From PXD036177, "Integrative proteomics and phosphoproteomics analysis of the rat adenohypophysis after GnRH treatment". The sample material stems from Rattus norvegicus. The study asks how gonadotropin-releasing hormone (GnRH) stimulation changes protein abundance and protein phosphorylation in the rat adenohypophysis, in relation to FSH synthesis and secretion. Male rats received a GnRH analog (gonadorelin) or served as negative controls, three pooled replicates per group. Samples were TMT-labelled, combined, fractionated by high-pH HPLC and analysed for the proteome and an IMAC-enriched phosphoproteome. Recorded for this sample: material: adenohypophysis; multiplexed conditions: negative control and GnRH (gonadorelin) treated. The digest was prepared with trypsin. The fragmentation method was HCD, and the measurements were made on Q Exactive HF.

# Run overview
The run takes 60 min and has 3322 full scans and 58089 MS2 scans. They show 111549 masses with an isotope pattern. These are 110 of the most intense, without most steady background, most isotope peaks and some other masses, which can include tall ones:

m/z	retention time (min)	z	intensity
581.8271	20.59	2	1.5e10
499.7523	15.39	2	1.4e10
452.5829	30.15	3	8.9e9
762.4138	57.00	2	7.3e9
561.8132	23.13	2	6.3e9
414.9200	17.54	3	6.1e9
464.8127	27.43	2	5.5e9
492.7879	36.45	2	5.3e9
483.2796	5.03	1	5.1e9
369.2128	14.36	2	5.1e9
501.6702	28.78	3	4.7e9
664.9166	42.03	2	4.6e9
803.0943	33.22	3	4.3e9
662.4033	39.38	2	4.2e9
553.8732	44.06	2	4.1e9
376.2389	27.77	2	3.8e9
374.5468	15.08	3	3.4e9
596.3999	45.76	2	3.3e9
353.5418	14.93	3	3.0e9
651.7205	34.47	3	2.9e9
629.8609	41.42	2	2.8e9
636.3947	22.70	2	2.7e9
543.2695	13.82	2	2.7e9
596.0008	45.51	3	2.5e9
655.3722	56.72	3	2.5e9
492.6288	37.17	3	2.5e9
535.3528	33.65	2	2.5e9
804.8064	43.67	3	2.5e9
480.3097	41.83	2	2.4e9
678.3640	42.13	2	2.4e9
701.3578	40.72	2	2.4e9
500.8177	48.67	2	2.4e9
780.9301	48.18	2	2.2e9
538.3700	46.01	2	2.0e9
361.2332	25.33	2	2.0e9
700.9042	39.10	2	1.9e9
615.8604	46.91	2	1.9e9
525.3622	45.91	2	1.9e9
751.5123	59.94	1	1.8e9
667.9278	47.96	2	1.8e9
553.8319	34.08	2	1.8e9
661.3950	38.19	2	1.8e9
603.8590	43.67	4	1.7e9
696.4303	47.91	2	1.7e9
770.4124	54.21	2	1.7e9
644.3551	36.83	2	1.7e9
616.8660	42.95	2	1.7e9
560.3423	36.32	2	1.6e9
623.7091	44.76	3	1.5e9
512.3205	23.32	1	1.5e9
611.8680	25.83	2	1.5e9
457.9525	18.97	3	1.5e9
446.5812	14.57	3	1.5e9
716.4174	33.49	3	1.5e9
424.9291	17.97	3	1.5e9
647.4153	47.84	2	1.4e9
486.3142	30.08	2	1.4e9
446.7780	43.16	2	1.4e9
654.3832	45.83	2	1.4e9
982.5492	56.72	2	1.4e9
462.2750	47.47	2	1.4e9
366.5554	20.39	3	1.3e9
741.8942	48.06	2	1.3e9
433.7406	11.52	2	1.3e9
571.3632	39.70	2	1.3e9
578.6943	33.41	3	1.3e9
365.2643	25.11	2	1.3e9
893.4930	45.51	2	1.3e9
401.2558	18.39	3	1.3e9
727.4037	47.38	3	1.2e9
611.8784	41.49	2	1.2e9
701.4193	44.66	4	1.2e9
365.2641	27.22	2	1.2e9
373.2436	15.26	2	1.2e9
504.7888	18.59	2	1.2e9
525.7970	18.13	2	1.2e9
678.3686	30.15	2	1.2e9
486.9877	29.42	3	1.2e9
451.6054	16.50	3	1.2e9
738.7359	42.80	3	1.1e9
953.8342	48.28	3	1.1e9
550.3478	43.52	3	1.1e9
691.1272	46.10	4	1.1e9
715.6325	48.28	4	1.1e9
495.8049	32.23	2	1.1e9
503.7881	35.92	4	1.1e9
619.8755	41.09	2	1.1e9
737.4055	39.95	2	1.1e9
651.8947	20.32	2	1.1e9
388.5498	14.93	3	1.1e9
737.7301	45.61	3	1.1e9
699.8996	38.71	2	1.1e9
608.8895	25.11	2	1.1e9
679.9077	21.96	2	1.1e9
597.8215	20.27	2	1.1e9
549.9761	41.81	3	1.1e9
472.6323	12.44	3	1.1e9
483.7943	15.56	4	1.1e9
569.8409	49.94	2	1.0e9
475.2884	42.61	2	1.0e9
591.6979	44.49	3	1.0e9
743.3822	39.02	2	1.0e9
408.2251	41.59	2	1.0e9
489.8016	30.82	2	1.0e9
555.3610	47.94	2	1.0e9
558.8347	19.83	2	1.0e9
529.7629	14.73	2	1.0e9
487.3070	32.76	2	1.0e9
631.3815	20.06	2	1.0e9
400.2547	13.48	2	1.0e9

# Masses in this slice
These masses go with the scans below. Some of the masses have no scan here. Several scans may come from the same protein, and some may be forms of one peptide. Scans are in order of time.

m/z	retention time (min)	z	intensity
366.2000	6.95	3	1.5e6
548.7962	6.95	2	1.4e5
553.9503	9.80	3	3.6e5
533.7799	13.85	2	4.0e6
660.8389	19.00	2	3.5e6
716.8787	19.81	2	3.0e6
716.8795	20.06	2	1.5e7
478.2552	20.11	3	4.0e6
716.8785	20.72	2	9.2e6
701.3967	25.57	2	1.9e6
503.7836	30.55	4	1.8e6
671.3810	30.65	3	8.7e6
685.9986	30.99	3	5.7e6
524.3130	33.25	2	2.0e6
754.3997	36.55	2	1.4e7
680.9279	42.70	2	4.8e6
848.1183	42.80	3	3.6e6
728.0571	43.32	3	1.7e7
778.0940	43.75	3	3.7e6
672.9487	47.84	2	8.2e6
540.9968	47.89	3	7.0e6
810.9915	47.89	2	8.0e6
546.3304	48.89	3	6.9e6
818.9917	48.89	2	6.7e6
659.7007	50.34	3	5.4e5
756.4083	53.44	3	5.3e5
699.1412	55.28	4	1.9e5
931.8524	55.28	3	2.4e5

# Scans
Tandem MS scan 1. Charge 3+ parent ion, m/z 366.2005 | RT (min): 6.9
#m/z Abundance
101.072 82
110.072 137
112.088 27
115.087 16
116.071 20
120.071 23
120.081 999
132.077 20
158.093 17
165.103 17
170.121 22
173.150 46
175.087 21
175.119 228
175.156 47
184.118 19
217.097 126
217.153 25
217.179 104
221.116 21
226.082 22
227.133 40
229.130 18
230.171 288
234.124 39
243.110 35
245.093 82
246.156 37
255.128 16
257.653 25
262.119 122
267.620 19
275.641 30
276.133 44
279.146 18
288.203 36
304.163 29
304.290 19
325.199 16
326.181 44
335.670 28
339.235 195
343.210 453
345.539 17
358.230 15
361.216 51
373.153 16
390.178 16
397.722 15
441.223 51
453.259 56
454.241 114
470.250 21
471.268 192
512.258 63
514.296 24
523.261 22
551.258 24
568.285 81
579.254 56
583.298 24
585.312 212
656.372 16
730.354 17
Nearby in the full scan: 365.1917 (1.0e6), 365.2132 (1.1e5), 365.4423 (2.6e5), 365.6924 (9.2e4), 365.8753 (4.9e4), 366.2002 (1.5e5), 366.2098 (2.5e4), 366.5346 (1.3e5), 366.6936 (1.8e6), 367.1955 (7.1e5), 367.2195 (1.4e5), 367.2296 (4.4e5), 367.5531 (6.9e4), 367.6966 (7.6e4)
Best candidate: (+229.16)-HFAAHER
Probability correct: 99%
Runners-up: n/a
Ion assignments: 120.081 imm. F | 230.171 cleaved tag | 175.119 y(1) | 339.235 a(1) | 110.072 imm. H | 512.258 y(4) | 441.223 y(3) | 304.163 y(2) | 112.088 imm. R-NH3 | 257.653 b(2)++ | 514.296 b(2) | 583.298 y(5) | 221.116 y(3)++ | 184.118 b(1)++ | 158.093 y(1)-NH3 | 730.354 y(6) | 656.372 b(4)

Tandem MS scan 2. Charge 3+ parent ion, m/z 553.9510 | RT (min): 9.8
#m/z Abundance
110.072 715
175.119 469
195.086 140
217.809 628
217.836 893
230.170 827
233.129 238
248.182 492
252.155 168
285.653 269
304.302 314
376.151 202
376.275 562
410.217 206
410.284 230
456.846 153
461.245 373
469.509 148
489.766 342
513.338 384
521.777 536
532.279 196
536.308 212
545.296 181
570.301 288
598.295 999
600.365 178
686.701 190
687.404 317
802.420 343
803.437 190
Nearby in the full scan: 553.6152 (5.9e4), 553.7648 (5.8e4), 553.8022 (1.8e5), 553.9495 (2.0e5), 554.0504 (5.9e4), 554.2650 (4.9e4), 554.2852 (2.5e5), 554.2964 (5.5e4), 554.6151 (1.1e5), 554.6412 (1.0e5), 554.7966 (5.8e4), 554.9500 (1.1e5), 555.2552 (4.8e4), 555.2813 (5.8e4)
Best candidate: (+229.16)-AC(+57.02)HPYDSSHK(+229.16)
Probability correct: 99%
Runners-up: n/a
Ion assignments: 598.295 b(3) | 230.170 cleaved tag | 110.072 imm. H | 376.275 y(1) | 513.338 y(2) | 461.245 b(2) | 802.420 y(5) | 687.404 y(4) | 570.301 a(3) | 376.151 internal-PYD | 600.365 y(3)

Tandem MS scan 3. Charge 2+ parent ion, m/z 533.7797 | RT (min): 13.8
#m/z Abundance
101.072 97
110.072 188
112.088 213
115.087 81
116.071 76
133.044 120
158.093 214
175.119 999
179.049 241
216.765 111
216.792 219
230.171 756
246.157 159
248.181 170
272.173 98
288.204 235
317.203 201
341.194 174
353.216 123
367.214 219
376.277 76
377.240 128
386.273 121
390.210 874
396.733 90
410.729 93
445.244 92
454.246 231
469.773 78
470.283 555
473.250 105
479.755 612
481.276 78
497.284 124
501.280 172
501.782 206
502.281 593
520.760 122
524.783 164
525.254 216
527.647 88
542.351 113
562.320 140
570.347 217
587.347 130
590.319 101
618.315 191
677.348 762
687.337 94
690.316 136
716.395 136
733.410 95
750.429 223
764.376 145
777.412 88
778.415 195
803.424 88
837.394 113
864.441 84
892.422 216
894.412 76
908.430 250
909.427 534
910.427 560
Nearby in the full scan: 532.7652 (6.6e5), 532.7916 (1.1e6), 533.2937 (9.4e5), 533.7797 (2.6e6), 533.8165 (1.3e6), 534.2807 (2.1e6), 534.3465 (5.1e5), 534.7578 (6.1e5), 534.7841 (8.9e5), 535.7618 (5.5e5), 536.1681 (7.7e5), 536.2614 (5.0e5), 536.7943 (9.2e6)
Best candidate: (+229.16)-FGQDSQR
Probability correct: 95%
Runners-up: n/a
Ion assignments: 175.119 y(1) | 390.210 y(3) | 677.348 b(4) | 230.171 cleaved tag | 158.093 y(1)-NH3 | 112.088 imm. R-NH3 | 764.376 b(5) | 562.320 b(3) | 690.316 y(6) | 377.240 b(1) | 101.072 imm. Q

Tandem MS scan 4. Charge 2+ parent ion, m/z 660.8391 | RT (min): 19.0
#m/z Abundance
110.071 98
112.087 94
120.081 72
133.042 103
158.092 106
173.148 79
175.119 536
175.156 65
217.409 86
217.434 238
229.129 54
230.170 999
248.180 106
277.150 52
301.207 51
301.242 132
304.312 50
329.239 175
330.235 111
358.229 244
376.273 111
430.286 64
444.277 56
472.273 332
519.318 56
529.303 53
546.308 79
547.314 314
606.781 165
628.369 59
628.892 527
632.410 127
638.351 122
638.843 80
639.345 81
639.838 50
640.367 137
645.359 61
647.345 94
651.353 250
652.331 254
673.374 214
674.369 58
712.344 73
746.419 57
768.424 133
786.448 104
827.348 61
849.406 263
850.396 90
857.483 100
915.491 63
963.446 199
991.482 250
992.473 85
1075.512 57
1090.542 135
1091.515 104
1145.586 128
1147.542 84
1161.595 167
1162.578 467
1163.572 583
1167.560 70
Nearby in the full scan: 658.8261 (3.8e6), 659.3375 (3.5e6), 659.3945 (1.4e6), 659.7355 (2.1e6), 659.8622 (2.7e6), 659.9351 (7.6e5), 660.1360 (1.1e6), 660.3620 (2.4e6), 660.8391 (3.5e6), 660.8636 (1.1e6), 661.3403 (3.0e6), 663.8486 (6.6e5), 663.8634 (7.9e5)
Best candidate: (+229.16)-QNPAQFC(+57.02)AR
Probability correct: 99%
Runners-up: n/a
Ion assignments: 230.170 cleaved tag | 175.119 y(1) | 472.273 b(2) | 849.406 y(7) | 652.331 precursor-NH3++ | 358.229 b(1) | 963.446 y(8) | 640.367 b(4) | 768.424 b(5) | 330.235 a(1) | 158.092 y(1)-NH3 | 133.042 imm. C(cam) | 112.087 imm. R-NH3 | 120.081 imm. F | 915.491 b(6) | 1075.512 b(7) | 444.277 a(2) | 229.129 y(2)-NH3

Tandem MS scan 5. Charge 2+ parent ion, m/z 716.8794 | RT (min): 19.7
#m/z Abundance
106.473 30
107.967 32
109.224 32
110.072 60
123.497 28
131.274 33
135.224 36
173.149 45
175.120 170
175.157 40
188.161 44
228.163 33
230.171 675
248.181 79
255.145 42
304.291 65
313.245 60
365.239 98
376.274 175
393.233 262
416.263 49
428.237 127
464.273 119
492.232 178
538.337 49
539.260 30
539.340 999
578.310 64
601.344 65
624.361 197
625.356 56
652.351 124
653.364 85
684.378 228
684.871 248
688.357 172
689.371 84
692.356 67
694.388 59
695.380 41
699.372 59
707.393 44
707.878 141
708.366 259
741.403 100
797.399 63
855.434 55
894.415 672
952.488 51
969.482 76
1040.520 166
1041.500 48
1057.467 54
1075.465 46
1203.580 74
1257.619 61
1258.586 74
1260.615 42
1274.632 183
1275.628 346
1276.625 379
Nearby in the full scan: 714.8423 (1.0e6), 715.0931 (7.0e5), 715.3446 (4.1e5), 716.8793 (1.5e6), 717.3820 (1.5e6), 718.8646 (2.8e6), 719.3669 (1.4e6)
Best candidate: (+229.16)-YANNSN(+0.98)YK(+229.16)
Probability correct: 99%
Runners-up: n/a
Ion assignments: 539.340 y(2) | 230.171 cleaved tag | 894.415 b(6) | 393.233 b(1) | 708.366 precursor-NH3++ | 376.274 y(1) | 1040.520 y(7) | 707.878 precursor-H2O++ | 464.273 b(2) | 741.403 y(4) | 365.239 a(1) | 969.482 y(6) | 692.356 b(4) | 578.310 b(3) | 855.434 y(5) | 1057.467 b(7)

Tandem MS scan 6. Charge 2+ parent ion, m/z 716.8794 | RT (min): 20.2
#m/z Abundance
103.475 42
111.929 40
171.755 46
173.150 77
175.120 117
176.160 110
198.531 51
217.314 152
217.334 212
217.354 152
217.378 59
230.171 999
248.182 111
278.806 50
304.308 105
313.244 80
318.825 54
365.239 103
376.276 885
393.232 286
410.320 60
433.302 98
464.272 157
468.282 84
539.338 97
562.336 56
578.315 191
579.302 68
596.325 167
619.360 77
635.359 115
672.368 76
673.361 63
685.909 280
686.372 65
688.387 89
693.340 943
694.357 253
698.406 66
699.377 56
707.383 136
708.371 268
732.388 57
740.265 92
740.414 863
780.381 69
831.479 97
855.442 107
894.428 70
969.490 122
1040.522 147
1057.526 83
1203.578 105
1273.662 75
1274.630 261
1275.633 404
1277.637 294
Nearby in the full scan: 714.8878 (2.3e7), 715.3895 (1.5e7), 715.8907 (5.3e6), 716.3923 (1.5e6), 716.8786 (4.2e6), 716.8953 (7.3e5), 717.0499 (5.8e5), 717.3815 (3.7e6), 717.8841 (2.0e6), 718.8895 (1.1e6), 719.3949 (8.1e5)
Same precursor as scan 5. A modification may sit on another residue here, which would move the fragments between the two sites. Recurring here: that scan's b(1), b(2), b(3), y(1), y(2), y(5), y(6) and y(7).
Best candidate: (+229.16)-YANN(+0.98)SNYK(+229.16)
Probability correct: 99%
Runners-up: n/a
Ion assignments: 230.171 cleaved tag | 693.340 b(4) | 376.276 y(1) | 740.414 y(4) | 393.232 b(1) | 708.371 precursor-NH3++ | 578.315 b(3) | 464.272 b(2) | 1040.522 y(7) | 969.490 y(6) | 855.442 y(5) | 365.239 a(1) | 539.338 y(2)

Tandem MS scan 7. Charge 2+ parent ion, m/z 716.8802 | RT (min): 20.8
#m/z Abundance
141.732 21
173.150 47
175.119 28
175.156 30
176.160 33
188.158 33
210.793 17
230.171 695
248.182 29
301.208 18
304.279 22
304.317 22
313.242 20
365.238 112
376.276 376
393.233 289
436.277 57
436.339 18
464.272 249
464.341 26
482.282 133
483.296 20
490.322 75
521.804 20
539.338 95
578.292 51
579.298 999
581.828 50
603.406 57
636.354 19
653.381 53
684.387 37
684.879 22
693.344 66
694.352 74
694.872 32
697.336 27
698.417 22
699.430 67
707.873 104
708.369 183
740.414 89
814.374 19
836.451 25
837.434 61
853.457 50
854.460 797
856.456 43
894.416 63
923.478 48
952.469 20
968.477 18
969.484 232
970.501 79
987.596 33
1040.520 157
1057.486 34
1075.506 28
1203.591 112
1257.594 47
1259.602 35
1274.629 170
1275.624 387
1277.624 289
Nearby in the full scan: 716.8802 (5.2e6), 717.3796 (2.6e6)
The same precursor as scan 5. A modification may sit on another residue here, which would move the fragments between the two sites. Recurring here: that scan's b(1), b(2), b(6), b(7), y(1), y(2), y(6) and y(7).
Best candidate: (+229.16)-YAN(+0.98)NSNYK(+229.16)
Probability correct: 99%
Runners-up: n/a
Ion assignments: 579.298 b(3) | 854.460 y(5) | 230.171 cleaved tag | 376.276 y(1) | 393.233 b(1) | 464.272 b(2) | 969.484 y(6) | 708.369 precursor-NH3++ | 1040.520 y(7) | 365.238 a(1) | 707.873 precursor-H2O++ | 539.338 y(2) | 740.414 y(4) | 693.344 b(4) | 894.416 b(6) | 837.434 y(5)-NH3 | 436.277 a(2) | 653.381 y(3) | 1057.486 b(7) | 836.451 y(5)-H2O | 636.354 y(3)-NH3

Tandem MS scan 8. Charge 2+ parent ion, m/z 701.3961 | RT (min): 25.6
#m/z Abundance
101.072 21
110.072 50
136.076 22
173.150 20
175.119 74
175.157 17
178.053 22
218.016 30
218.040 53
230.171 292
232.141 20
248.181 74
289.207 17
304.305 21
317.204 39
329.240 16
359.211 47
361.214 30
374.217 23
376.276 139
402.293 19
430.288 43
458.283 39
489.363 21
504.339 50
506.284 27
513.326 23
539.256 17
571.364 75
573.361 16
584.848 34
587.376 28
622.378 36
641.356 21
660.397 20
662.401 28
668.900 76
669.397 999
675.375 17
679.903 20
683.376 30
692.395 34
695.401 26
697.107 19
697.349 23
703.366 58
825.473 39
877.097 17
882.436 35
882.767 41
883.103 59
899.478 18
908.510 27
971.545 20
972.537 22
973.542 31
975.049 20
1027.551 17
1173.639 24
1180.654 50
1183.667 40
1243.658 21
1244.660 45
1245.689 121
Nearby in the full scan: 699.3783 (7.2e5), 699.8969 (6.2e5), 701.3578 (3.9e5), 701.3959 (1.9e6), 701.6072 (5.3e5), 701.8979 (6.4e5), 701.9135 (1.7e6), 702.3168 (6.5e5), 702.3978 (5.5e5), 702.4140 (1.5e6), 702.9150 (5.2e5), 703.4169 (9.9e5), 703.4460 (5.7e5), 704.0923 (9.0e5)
Best candidate: (+229.16)-SLM(+15.99)YSAQK(+229.16)
Probability correct: 90%
Runners-up: n/a
Ion assignments: 669.397 precursor-CH4SO++ | 230.171 cleaved tag | 376.276 y(1) | 504.339 y(2) | 430.288 b(2) | 825.473 y(5) | 317.204 b(1) | 692.395 precursor-H2O++ | 662.401 y(4) | 908.510 y(6)-CH4SO | 513.326 b(3)-CH4SO | 136.076 imm. Y | 101.072 imm. Q | 402.293 a(2) | 289.207 a(1)

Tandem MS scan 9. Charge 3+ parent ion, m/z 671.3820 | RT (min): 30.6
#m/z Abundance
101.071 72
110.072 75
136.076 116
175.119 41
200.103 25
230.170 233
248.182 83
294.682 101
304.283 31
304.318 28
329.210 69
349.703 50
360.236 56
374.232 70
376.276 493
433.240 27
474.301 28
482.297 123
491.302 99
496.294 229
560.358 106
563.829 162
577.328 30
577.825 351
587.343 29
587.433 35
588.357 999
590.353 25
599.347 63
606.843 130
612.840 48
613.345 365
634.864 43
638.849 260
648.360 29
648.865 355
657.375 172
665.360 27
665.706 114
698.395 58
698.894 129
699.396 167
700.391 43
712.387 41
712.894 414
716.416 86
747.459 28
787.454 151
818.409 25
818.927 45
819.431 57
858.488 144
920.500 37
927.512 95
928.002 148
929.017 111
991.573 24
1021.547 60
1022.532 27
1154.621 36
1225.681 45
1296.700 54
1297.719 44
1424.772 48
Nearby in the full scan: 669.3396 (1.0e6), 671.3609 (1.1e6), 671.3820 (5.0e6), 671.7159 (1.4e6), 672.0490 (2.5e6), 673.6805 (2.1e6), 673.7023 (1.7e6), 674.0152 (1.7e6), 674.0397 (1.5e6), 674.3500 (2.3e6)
Best candidate: (+229.16)-K(+229.16)C(+57.02)PFYAAQPDK(+229.16)
Probability correct: 99%
Runners-up: n/a
Ion assignments: 588.357 y(3) | 376.276 y(1) | 712.894 b(8)++ | 613.345 b(6)++ | 648.865 b(7)++ | 577.825 b(5)++ | 230.170 cleaved tag | 496.294 b(4)++ | 699.396 y(4)-NH3 | 787.454 y(5) | 858.488 y(6) | 136.076 imm. Y | 665.706 precursor-NH3+++ | 294.682 y(3)++ | 491.302 y(2) | 716.416 y(4) | 101.071 imm. Q | 374.232 b(2)++ | 1021.547 y(7) | 698.395 y(4)-H2O | 819.431 b(10)++ iso1 | 1296.700 b(7) | 349.703 y(4)-H2O++ | 1424.772 b(8) | 818.927 b(10)++ | 1225.681 b(6) | 587.433 b(1) | 747.459 b(2) | 200.103 internal-AQ | 991.573 b(4)

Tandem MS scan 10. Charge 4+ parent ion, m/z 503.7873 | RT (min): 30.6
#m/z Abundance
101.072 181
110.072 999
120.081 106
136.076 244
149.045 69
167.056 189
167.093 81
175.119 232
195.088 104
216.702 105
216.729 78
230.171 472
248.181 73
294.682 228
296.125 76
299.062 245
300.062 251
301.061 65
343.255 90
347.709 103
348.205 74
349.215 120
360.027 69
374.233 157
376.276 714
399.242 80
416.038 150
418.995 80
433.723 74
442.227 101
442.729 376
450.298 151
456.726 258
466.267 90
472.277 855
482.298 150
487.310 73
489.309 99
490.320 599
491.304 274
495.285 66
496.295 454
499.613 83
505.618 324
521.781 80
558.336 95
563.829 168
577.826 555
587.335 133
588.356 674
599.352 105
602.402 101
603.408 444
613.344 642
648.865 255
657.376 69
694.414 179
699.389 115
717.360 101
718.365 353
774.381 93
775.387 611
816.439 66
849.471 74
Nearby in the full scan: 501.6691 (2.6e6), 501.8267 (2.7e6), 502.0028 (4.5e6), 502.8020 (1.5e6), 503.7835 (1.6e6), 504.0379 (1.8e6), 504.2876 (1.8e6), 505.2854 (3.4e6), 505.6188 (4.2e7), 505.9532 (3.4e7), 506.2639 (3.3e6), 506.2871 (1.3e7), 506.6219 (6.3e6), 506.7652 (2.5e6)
The same neutral mass as scan 9, in a different charge state and at about the same time. Shared peaks include scan 9's b(4)++, b(5)++, b(6)++, b(7)++, y(1), y(2), y(3) and y(3)++.
Best candidate: (+229.16)-K(+229.16)C(+57.02)PFYAAQPDK(+229.16)
Probability correct: 99%
Runners-up: n/a
Ion assignments: 376.276 y(1) | 588.356 y(3) | 613.344 b(6)++ | 577.826 b(5)++ | 230.171 cleaved tag | 496.295 b(4)++ | 491.304 y(2) | 648.865 b(7)++ | 136.076 imm. Y | 294.682 y(3)++ | 101.072 imm. Q | 374.233 b(2)++ | 699.389 y(4)-NH3 | 120.081 imm. F

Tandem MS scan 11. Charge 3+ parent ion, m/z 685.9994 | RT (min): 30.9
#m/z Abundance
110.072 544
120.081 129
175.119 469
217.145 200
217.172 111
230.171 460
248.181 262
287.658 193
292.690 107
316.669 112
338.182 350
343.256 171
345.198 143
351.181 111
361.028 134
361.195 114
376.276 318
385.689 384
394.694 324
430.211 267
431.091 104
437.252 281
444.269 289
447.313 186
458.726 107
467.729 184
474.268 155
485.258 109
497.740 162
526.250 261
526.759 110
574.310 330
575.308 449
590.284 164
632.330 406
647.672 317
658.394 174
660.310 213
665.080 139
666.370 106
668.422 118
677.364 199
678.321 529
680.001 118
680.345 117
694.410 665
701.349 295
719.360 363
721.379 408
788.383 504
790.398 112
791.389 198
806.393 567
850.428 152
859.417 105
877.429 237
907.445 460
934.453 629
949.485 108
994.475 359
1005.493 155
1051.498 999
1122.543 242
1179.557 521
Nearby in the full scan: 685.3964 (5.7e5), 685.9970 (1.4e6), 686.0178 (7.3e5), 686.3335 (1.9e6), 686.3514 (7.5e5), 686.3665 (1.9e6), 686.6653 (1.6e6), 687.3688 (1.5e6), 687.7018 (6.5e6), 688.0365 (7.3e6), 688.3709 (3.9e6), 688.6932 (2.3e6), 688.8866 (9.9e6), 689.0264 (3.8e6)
Best candidate: (+229.16)-DVMGSSAGAGSGEFHVYR
Probability correct: 99%
Runners-up: n/a
Ion assignments: 1051.498 y(9) | 934.453 b(8) | 806.393 b(6) | 110.072 imm. H | 1179.557 y(11) | 788.383 b(6)-H2O | 175.119 y(1) | 230.171 cleaved tag | 907.445 y(7) | 575.308 b(3) | 721.379 y(5) | 632.330 b(4) | 719.360 b(5) | 994.475 y(8) | 338.182 y(2) | 574.310 y(4) | 701.349 b(5)-H2O | 444.269 b(2) | 437.252 y(3) | 526.250 y(9)++ | 1122.543 y(10) | 877.429 b(7) | 660.310 y(13)-H2O++ | 287.658 y(4)++ | 590.284 y(11)++ | 497.740 y(8)++ | 1005.493 b(9) | 850.428 y(6) | 345.198 b(1) | 120.081 imm. F | 680.001 precursor-H2O+++ | 361.195 y(5)++ | 859.417 b(7)-H2O

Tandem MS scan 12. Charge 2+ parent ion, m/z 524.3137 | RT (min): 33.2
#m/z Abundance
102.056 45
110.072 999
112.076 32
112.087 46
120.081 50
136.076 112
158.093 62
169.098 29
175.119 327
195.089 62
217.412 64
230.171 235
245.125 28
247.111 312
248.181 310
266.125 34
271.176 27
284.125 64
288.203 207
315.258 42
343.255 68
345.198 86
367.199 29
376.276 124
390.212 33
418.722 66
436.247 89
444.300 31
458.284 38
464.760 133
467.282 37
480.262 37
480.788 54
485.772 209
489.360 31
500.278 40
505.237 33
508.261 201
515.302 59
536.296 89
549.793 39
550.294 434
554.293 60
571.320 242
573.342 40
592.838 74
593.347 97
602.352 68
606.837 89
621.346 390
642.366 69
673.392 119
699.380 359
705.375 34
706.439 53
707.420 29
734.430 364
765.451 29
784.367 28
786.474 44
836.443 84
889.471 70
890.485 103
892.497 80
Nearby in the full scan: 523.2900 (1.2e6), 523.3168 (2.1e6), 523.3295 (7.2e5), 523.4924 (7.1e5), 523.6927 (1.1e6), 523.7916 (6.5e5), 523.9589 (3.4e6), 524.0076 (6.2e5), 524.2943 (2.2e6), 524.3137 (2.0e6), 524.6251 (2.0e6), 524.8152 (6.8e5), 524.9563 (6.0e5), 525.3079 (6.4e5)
Best candidate: (+229.16)-IC(+57.02)VALSR
Probability correct: 90%
Runners-up: n/a
Ion assignments: 175.119 y(1) | 230.171 cleaved tag | 673.392 b(4) | 343.255 b(1) | 602.352 b(3) | 158.093 y(1)-NH3 | 112.087 imm. R-NH3 | 786.474 b(5) | 315.258 a(1) | 705.375 y(6) | 245.125 y(2)-NH3

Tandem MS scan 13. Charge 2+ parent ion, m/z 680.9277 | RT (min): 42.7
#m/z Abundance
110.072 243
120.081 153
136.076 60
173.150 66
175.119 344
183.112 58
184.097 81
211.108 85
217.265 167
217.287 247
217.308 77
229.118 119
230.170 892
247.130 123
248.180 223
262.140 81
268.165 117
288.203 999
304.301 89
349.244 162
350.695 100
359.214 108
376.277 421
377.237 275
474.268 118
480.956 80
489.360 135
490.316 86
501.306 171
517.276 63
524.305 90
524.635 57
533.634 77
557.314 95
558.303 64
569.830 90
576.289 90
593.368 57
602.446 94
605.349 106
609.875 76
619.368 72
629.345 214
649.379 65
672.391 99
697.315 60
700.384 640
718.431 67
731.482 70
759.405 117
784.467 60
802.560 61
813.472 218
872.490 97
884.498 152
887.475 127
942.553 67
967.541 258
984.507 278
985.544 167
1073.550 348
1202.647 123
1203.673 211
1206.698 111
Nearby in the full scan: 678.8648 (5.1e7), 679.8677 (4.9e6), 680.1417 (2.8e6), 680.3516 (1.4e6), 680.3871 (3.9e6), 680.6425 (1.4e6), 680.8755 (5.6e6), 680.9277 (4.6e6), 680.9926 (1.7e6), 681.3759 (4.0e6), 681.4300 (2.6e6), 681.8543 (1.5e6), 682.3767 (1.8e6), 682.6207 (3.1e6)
Best candidate: (+229.16)-EASLELIK(+229.16)
Probability correct: 90%
Runners-up: n/a
Ion assignments: 230.170 cleaved tag | 376.277 y(1) | 489.360 y(2) | 759.405 b(5) | 359.214 b(1) | 872.490 b(6) | 602.446 y(3) | 731.482 y(4) | 517.276 b(3)

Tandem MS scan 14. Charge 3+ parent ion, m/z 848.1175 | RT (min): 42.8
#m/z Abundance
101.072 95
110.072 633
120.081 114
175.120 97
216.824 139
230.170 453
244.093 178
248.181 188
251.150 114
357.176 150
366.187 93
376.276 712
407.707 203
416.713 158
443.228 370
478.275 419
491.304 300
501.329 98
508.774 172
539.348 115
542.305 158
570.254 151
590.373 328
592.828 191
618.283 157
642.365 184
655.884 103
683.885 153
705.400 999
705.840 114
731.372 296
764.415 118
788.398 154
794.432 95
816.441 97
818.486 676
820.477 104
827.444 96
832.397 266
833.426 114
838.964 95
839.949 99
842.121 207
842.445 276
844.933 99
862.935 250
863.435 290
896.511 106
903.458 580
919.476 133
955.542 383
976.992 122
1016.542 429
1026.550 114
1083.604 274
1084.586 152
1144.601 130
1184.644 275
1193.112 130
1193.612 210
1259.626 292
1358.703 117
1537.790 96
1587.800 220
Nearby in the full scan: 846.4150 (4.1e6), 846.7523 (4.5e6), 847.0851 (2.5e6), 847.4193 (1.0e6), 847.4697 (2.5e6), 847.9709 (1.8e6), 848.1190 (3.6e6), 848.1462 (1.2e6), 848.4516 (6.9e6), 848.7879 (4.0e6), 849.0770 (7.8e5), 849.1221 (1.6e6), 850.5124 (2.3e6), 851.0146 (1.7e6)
Best candidate: (+229.16)-GGC(+57.02)NITAIQDVTGAHIDVDK(+229.16)
Probability correct: 99%
Runners-up: n/a
Ion assignments: 705.400 y(4) | 376.276 y(1) | 818.486 y(5) | 110.072 imm. H | 903.458 b(7) | 230.170 cleaved tag | 1016.542 b(8) | 478.275 y(6)++ | 955.542 y(6) | 590.373 y(3) | 491.304 y(2) | 731.372 b(5) | 1259.626 b(10) | 863.435 b(15)++ iso1 | 842.445 precursor-NH3+++ | 1184.644 y(9) | 1083.604 y(8) | 862.935 b(15)++ | 1587.800 b(14) | 842.121 precursor-H2O+++ | 592.828 y(9)++ | 642.365 y(10)++ | 244.093 internal-QD | 542.305 y(8)++ | 618.283 b(4) | 357.176 internal-IQD | 919.476 b(16)++ | 1144.601 b(9) | 976.992 b(17)++ | 1358.703 b(11) | 251.150 internal-HI | 101.072 imm. Q

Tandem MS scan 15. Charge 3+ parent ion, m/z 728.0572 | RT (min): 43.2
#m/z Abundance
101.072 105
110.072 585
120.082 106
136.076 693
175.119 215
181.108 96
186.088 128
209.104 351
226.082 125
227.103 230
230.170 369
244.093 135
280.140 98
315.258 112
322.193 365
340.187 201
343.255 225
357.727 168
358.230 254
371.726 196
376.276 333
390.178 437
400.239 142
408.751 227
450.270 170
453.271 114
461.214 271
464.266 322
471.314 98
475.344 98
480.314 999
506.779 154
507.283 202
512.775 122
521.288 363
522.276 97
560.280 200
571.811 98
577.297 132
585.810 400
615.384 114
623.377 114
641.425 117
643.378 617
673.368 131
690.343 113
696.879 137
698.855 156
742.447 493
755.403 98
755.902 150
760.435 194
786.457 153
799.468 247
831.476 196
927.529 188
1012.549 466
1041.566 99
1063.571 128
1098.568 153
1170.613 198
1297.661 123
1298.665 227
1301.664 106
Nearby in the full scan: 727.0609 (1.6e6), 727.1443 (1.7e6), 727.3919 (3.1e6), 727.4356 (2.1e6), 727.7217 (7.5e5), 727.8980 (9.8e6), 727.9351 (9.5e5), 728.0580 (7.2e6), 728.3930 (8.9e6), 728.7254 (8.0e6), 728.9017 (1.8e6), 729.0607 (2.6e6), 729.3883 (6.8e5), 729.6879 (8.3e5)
Best candidate: (+229.16)-IHYVGQNEPELLVAHAY
Probability correct: 99%
Runners-up: n/a
Ion assignments: 480.314 b(2) | 136.076 imm. Y | 643.378 b(3) | 110.072 imm. H | 742.447 b(4) | 1012.549 y(9) | 390.178 y(3) | 585.810 b(8)++ | 230.170 cleaved tag | 322.193 b(3)++ | 521.288 b(7)++ | 209.104 internal-AH | 464.266 b(6)++ | 461.214 y(4) | 799.468 b(5) | 227.103 internal-EP | 343.255 b(1) | 340.187 internal-PEL | 560.280 y(5) | 1170.613 b(8) | 371.726 b(4)++ | 927.529 b(6) | 698.855 b(10)++ | 506.779 y(9)++ | 786.457 y(7) | 755.902 b(11)++ iso1 | 400.239 b(5)++ | 244.093 internal-NE | 577.297 b(8)-NH3++ | 673.368 y(6) | 186.088 internal-GQ | 226.082 internal-NE-H2O | 512.775 b(7)-NH3++ | 453.271 internal-PELL | 623.377 internal-PELLVA | 615.384 a(3) | 690.343 b(10)-NH3++ | 315.258 a(1) | 101.072 imm. Q | 1041.566 b(7) | 755.403 b(11)++ | 280.140 internal-AHA | 181.108 internal-AH-CO

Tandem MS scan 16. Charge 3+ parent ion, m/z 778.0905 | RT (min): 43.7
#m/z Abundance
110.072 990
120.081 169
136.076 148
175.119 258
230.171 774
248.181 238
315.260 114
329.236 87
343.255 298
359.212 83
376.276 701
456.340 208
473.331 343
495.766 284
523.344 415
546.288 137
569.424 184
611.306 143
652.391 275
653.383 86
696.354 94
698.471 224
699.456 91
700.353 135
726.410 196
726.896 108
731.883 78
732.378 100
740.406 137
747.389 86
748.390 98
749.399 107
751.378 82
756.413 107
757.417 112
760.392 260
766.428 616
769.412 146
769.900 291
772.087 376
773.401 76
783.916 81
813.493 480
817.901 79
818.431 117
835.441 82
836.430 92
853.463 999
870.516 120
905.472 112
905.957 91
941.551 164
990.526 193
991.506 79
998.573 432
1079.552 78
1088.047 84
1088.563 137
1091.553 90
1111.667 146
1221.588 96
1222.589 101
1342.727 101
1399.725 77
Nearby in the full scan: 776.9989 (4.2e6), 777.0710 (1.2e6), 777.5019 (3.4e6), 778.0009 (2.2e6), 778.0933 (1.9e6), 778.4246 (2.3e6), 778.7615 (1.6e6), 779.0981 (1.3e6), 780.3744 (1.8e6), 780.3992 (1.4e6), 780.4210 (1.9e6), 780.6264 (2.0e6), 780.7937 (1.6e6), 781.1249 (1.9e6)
Best candidate: (+229.16)-VLLDHGAGINTHSNEFK(+229.16) plus a sodium ion in place of a proton (+21.982 Da), site not determined
Probability correct: 90%
Runners-up: n/a
Ion assignments: 853.463 y(5) | 110.072 imm. H | 230.171 cleaved tag | 376.276 y(1) | 766.428 y(4) | 523.344 y(2) | 772.087 precursor-H2O+++ | 495.766 y(6)++ | 652.391 y(3) | 990.526 y(6) | 120.081 imm. F | 740.406 b(12)++ | 546.288 y(7)++ | 905.472 b(15)++ | 749.399 y(4)-NH3 | 1342.727 b(11) | 836.430 y(5)-NH3 | 1091.553 y(7) | 329.236 b(1) | 835.441 y(5)-H2O | 783.916 b(13)++ | 731.883 b(12)-NH3++

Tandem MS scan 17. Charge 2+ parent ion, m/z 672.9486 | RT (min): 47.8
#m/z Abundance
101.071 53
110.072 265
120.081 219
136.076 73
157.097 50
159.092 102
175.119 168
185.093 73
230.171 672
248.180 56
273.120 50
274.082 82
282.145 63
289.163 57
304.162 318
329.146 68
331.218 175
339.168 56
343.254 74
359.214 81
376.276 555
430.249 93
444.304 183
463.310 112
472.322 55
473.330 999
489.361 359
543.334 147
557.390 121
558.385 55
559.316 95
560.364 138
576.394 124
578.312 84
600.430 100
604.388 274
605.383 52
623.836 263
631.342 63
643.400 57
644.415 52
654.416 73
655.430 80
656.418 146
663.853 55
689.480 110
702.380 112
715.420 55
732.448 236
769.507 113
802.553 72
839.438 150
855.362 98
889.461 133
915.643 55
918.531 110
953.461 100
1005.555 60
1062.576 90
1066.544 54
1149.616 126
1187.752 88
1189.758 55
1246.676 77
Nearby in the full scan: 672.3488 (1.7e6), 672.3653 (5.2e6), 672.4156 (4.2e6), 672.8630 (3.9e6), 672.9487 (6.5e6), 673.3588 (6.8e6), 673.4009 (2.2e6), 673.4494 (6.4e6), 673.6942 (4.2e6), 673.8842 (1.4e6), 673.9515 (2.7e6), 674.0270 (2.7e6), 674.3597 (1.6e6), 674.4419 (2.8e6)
Best candidate: (+229.16)-EALLILSK(+229.16)
Probability correct: 99%
Runners-up: n/a
Ion assignments: 230.171 cleaved tag | 376.276 y(1) | 331.218 a(1) | 543.334 b(3) | 656.418 b(4) | 576.394 y(3) | 769.507 b(5) | 463.310 y(2) | 689.480 y(4) | 430.249 b(2) | 359.214 b(1) | 802.553 y(5) | 558.385 y(3)-H2O | 915.643 y(6)

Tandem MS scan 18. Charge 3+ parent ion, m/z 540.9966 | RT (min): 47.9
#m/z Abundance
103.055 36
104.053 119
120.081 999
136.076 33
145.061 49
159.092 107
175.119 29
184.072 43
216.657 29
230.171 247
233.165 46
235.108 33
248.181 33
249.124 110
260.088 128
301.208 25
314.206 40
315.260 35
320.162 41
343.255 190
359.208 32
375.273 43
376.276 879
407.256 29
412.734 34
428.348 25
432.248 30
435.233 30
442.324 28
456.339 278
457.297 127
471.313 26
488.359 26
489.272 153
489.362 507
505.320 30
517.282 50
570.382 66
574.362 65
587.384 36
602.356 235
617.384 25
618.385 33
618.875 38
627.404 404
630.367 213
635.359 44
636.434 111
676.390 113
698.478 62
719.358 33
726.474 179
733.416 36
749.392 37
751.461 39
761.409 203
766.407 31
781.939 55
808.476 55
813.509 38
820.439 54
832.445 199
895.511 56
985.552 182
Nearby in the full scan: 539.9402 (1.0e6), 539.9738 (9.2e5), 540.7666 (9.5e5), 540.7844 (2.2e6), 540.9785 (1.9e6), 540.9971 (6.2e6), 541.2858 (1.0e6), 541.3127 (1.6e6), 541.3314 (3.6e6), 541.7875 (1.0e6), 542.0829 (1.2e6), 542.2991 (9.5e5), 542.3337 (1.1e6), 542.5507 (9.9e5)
Best candidate: (+229.16)-LNLGVSGDFIK(+229.16)
Probability correct: 99%
Runners-up: n/a
Ion assignments: 120.081 imm. F | 376.276 y(1) | 489.362 y(2) | 627.404 b(4) | 230.171 cleaved tag | 343.255 b(1) | 985.552 b(8) | 726.474 b(5) | 260.088 internal-SGD | 457.297 b(2) | 636.434 y(3) | 570.382 b(3) | 698.478 a(5) | 895.511 y(6) | 808.476 y(5) | 145.061 internal-SG | 751.461 y(4) | 813.509 b(6) | 315.260 a(1)

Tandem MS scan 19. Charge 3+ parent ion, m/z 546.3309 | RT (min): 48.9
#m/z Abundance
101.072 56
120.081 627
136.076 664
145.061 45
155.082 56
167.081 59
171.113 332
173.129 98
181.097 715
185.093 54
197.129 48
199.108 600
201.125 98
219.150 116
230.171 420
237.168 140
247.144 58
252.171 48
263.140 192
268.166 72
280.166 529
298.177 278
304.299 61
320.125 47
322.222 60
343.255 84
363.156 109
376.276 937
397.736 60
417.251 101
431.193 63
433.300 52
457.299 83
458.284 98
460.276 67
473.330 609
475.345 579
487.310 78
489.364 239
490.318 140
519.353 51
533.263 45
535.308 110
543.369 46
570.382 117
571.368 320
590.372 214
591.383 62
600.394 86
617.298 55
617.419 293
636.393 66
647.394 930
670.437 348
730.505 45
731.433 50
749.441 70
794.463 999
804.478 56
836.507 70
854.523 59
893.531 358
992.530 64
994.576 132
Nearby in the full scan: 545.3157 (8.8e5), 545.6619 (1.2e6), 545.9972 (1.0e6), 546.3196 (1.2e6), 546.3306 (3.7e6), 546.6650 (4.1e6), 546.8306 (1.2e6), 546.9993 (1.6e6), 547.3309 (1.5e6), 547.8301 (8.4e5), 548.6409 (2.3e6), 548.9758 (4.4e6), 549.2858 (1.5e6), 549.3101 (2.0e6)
Best candidate: (+229.16)-DILVPSFYPK(+229.16)
Probability correct: 99%
Runners-up: n/a
Ion assignments: 376.276 y(1) | 136.076 imm. Y | 120.081 imm. F | 473.330 y(2) | 230.171 cleaved tag | 670.437 b(4) | 571.368 b(3) | 237.168 y(2)++ | 458.284 b(2) | 836.507 b(6)-H2O | 636.393 y(3) | 854.523 b(6) | 543.369 a(3)

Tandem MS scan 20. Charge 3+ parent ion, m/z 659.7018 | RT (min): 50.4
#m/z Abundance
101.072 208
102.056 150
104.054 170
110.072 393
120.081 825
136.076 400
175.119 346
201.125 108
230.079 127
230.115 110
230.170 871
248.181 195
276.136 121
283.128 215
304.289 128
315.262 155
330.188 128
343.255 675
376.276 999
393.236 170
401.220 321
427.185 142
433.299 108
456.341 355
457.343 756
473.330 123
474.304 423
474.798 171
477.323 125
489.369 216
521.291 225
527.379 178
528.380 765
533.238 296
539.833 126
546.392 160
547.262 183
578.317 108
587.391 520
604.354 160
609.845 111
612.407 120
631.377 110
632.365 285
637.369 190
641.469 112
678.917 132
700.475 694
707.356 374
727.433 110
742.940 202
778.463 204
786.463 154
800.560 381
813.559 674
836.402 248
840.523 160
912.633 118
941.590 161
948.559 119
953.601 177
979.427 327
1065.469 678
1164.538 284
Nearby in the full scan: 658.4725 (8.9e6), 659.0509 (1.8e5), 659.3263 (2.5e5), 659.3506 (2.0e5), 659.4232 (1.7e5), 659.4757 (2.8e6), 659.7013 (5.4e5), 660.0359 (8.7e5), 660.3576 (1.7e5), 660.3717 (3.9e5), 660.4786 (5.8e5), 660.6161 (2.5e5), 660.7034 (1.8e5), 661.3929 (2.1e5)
Best candidate: (+229.16)-YQGEENDVILLSLVR
Probability correct: 99%
Runners-up: n/a
Ion assignments: 230.170 cleaved tag | 700.475 y(6) | 1065.469 b(7) | 813.559 y(7) | 587.391 y(5) | 474.304 y(4) | 136.076 imm. Y | 707.356 b(4) | 175.119 y(1) | 1164.538 b(8) | 836.402 b(5) | 521.291 b(2) | 101.072 imm. Q | 393.236 b(1) | 102.056 imm. E | 912.633 y(8) | 578.317 b(3)

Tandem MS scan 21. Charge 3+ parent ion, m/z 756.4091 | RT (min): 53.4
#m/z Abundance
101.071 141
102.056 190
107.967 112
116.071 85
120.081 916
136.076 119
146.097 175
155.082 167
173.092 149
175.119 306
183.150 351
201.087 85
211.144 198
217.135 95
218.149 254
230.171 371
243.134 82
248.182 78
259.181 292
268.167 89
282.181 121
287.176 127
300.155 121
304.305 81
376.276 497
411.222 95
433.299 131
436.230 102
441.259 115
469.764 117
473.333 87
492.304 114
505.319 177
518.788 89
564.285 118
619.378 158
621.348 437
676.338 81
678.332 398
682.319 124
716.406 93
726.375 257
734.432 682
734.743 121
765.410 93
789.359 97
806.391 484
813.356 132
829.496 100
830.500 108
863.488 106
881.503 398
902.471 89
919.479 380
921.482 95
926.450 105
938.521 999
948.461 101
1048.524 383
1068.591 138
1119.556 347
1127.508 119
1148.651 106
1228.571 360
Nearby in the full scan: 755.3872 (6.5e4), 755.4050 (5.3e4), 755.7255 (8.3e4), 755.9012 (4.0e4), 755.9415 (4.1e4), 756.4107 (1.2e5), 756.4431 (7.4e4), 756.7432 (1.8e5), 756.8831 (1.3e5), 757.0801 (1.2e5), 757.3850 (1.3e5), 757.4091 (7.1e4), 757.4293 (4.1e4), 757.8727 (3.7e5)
Best candidate: (+229.16)-YVEIFGPLAELQNQNFR
Probability correct: 99%
Runners-up: n/a
Ion assignments: 938.521 b(6) | 120.081 imm. F | 734.432 b(4) | 806.391 y(6) | 621.348 b(3) | 678.332 y(5) | 881.503 b(5) | 1048.524 y(8) | 919.479 y(7) | 230.171 cleaved tag | 183.150 internal-PL-CO | 1119.556 y(9) | 175.119 y(1) | 211.144 internal-PL | 102.056 imm. E | 155.082 internal-GP | 173.092 internal-AE-CO | 101.071 imm. Q | 282.181 internal-PLA | 136.076 imm. Y | 564.285 y(4) | 492.304 b(2) | 863.488 b(5)-H2O | 1148.651 b(8) | 436.230 y(3) | 789.359 y(6)-NH3 | 411.222 internal-PLAE | 268.167 internal-GPL | 201.087 internal-AE | 243.134 internal-EI

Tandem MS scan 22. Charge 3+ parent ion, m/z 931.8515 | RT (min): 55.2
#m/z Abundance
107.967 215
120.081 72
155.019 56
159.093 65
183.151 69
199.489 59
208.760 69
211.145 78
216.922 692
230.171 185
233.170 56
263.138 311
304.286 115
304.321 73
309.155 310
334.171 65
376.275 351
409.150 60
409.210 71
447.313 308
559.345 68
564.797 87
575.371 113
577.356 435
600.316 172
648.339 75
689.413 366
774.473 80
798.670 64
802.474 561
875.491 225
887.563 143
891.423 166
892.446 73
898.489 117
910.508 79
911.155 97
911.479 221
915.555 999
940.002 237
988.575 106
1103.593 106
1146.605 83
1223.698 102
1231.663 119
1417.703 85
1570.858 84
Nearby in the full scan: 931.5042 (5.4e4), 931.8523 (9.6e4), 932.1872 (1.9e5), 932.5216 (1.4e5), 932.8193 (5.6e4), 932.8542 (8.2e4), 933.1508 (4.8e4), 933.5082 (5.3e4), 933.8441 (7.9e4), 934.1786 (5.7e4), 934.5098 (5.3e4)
Best candidate: (+229.16)-FSLPQLPPNPLEQDLWNQAK(+229.16)
Probability correct: 99%
Runners-up: n/a
Ion assignments: 915.555 b(6) | 802.474 b(5) | 577.356 b(3) | 689.413 y(4) | 376.275 y(1) | 309.155 internal-PPN | 447.313 y(2) | 940.002 y(14)++ | 875.491 y(5) | 230.171 cleaved tag | 1231.663 y(8) | 575.371 y(3) | 988.575 y(6) | 1103.593 y(7) | 1223.698 b(9) | 1570.858 y(11) | 774.473 a(5) | 211.145 internal-LP | 648.339 internal-PPNPLE | 120.081 imm. F | 183.151 internal-LP-CO | 559.345 b(3)-H2O | 159.093 imm. W

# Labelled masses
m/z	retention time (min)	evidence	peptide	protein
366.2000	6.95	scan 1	(+229.16)-HFAAHER	Ccdc149
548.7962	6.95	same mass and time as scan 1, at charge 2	(+229.16)-HFAAHER	Ccdc149
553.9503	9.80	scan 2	(+229.16)-AC(+57.02)HPYDSSHK(+229.16)	Znfx1
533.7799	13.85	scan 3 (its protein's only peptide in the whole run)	(+229.16)-FGQDSQR	Nudt13 (rests on one peptide)
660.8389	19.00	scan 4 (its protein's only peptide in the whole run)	(+229.16)-QNPAQFC(+57.02)AR	Retreg2 (rests on one peptide)
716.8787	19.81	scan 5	(+229.16)-YANNSN(+0.98)YK(+229.16)	Magohb
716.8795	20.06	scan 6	(+229.16)-YANN(+0.98)SNYK(+229.16)	Magohb
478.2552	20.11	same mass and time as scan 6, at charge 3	(+229.16)-YANN(+0.98)SNYK(+229.16)	Magohb
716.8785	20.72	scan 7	(+229.16)-YAN(+0.98)NSNYK(+229.16)	Magohb
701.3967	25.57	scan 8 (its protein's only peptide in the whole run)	(+229.16)-SLM(+15.99)YSAQK(+229.16)	Plcg1 (rests on one peptide)
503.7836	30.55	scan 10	(+229.16)-K(+229.16)C(+57.02)PFYAAQPDK(+229.16)	Hmox2
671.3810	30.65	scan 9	(+229.16)-K(+229.16)C(+57.02)PFYAAQPDK(+229.16)	Hmox2
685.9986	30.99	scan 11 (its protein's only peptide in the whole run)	(+229.16)-DVMGSSAGAGSGEFHVYR	Prkrip1 (rests on one peptide)
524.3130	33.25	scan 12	(+229.16)-IC(+57.02)VALSR	Znfx1
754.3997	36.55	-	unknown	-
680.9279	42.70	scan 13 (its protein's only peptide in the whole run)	(+229.16)-EASLELIK(+229.16)	Tbc1d12 (or a close relative) (rests on one peptide)
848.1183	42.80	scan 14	(+229.16)-GGC(+57.02)NITAIQDVTGAHIDVDK(+229.16)	Ankhd1
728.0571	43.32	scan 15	(+229.16)-IHYVGQNEPELLVAHAY	Hmox2
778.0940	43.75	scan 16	(+229.16)-VLLDHGAGINTHSNEFK(+229.16) with a sodium ion in place of a proton (+21.982 Da) (unlocalised)	Ankhd1
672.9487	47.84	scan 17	(+229.16)-EALLILSK(+229.16)	Ccdc149
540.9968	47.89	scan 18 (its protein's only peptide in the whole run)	(+229.16)-LNLGVSGDFIK(+229.16)	Yipf4 (rests on one peptide)
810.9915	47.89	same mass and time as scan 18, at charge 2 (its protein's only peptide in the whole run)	(+229.16)-LNLGVSGDFIK(+229.16)	Yipf4 (rests on one peptide)
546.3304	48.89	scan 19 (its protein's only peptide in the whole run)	(+229.16)-DILVPSFYPK(+229.16)	Mgat5 (rests on one peptide)
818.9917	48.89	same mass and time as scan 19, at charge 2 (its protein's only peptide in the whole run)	(+229.16)-DILVPSFYPK(+229.16)	Mgat5 (rests on one peptide)
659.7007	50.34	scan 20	(+229.16)-YQGEENDVILLSLVR	Znfx1
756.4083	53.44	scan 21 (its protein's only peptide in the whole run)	(+229.16)-YVEIFGPLAELQNQNFR	Samd9 (rests on one peptide)
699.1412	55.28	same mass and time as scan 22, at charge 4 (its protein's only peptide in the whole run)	(+229.16)-FSLPQLPPNPLEQDLWNQAK(+229.16)	Bbs1 (rests on one peptide)
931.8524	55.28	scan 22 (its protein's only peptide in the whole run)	(+229.16)-FSLPQLPPNPLEQDLWNQAK(+229.16)	Bbs1 (rests on one peptide)

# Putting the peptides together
- Scans 1 and 17: 2 peptides of Coiled-coil domain containing 149 (Ccdc149, A0A8I6ARX4). These scans cover residues 48-55 and 158-164 of its 543 residues.
- Scans 2, 12 and 20: 3 peptides of NFX1-type zinc finger-containing protein 1 (Znfx1, Q7TP99). These scans cover residues 1291-1305, 1321-1327 and 1409-1418 of its 2018 residues.
- Scans 9, 10 and 15: 2 peptides of Heme oxygenase 2 (Hmox2, P23711). These scans cover residues 137-153 and 263-273 of its 315 residues.
- Scans 14 and 16: 2 peptides of K Homology domain-containing protein (Ankhd1, A0ABK0LAD1). These scans cover residues 349-365 and 1704-1723 of its 2540 residues.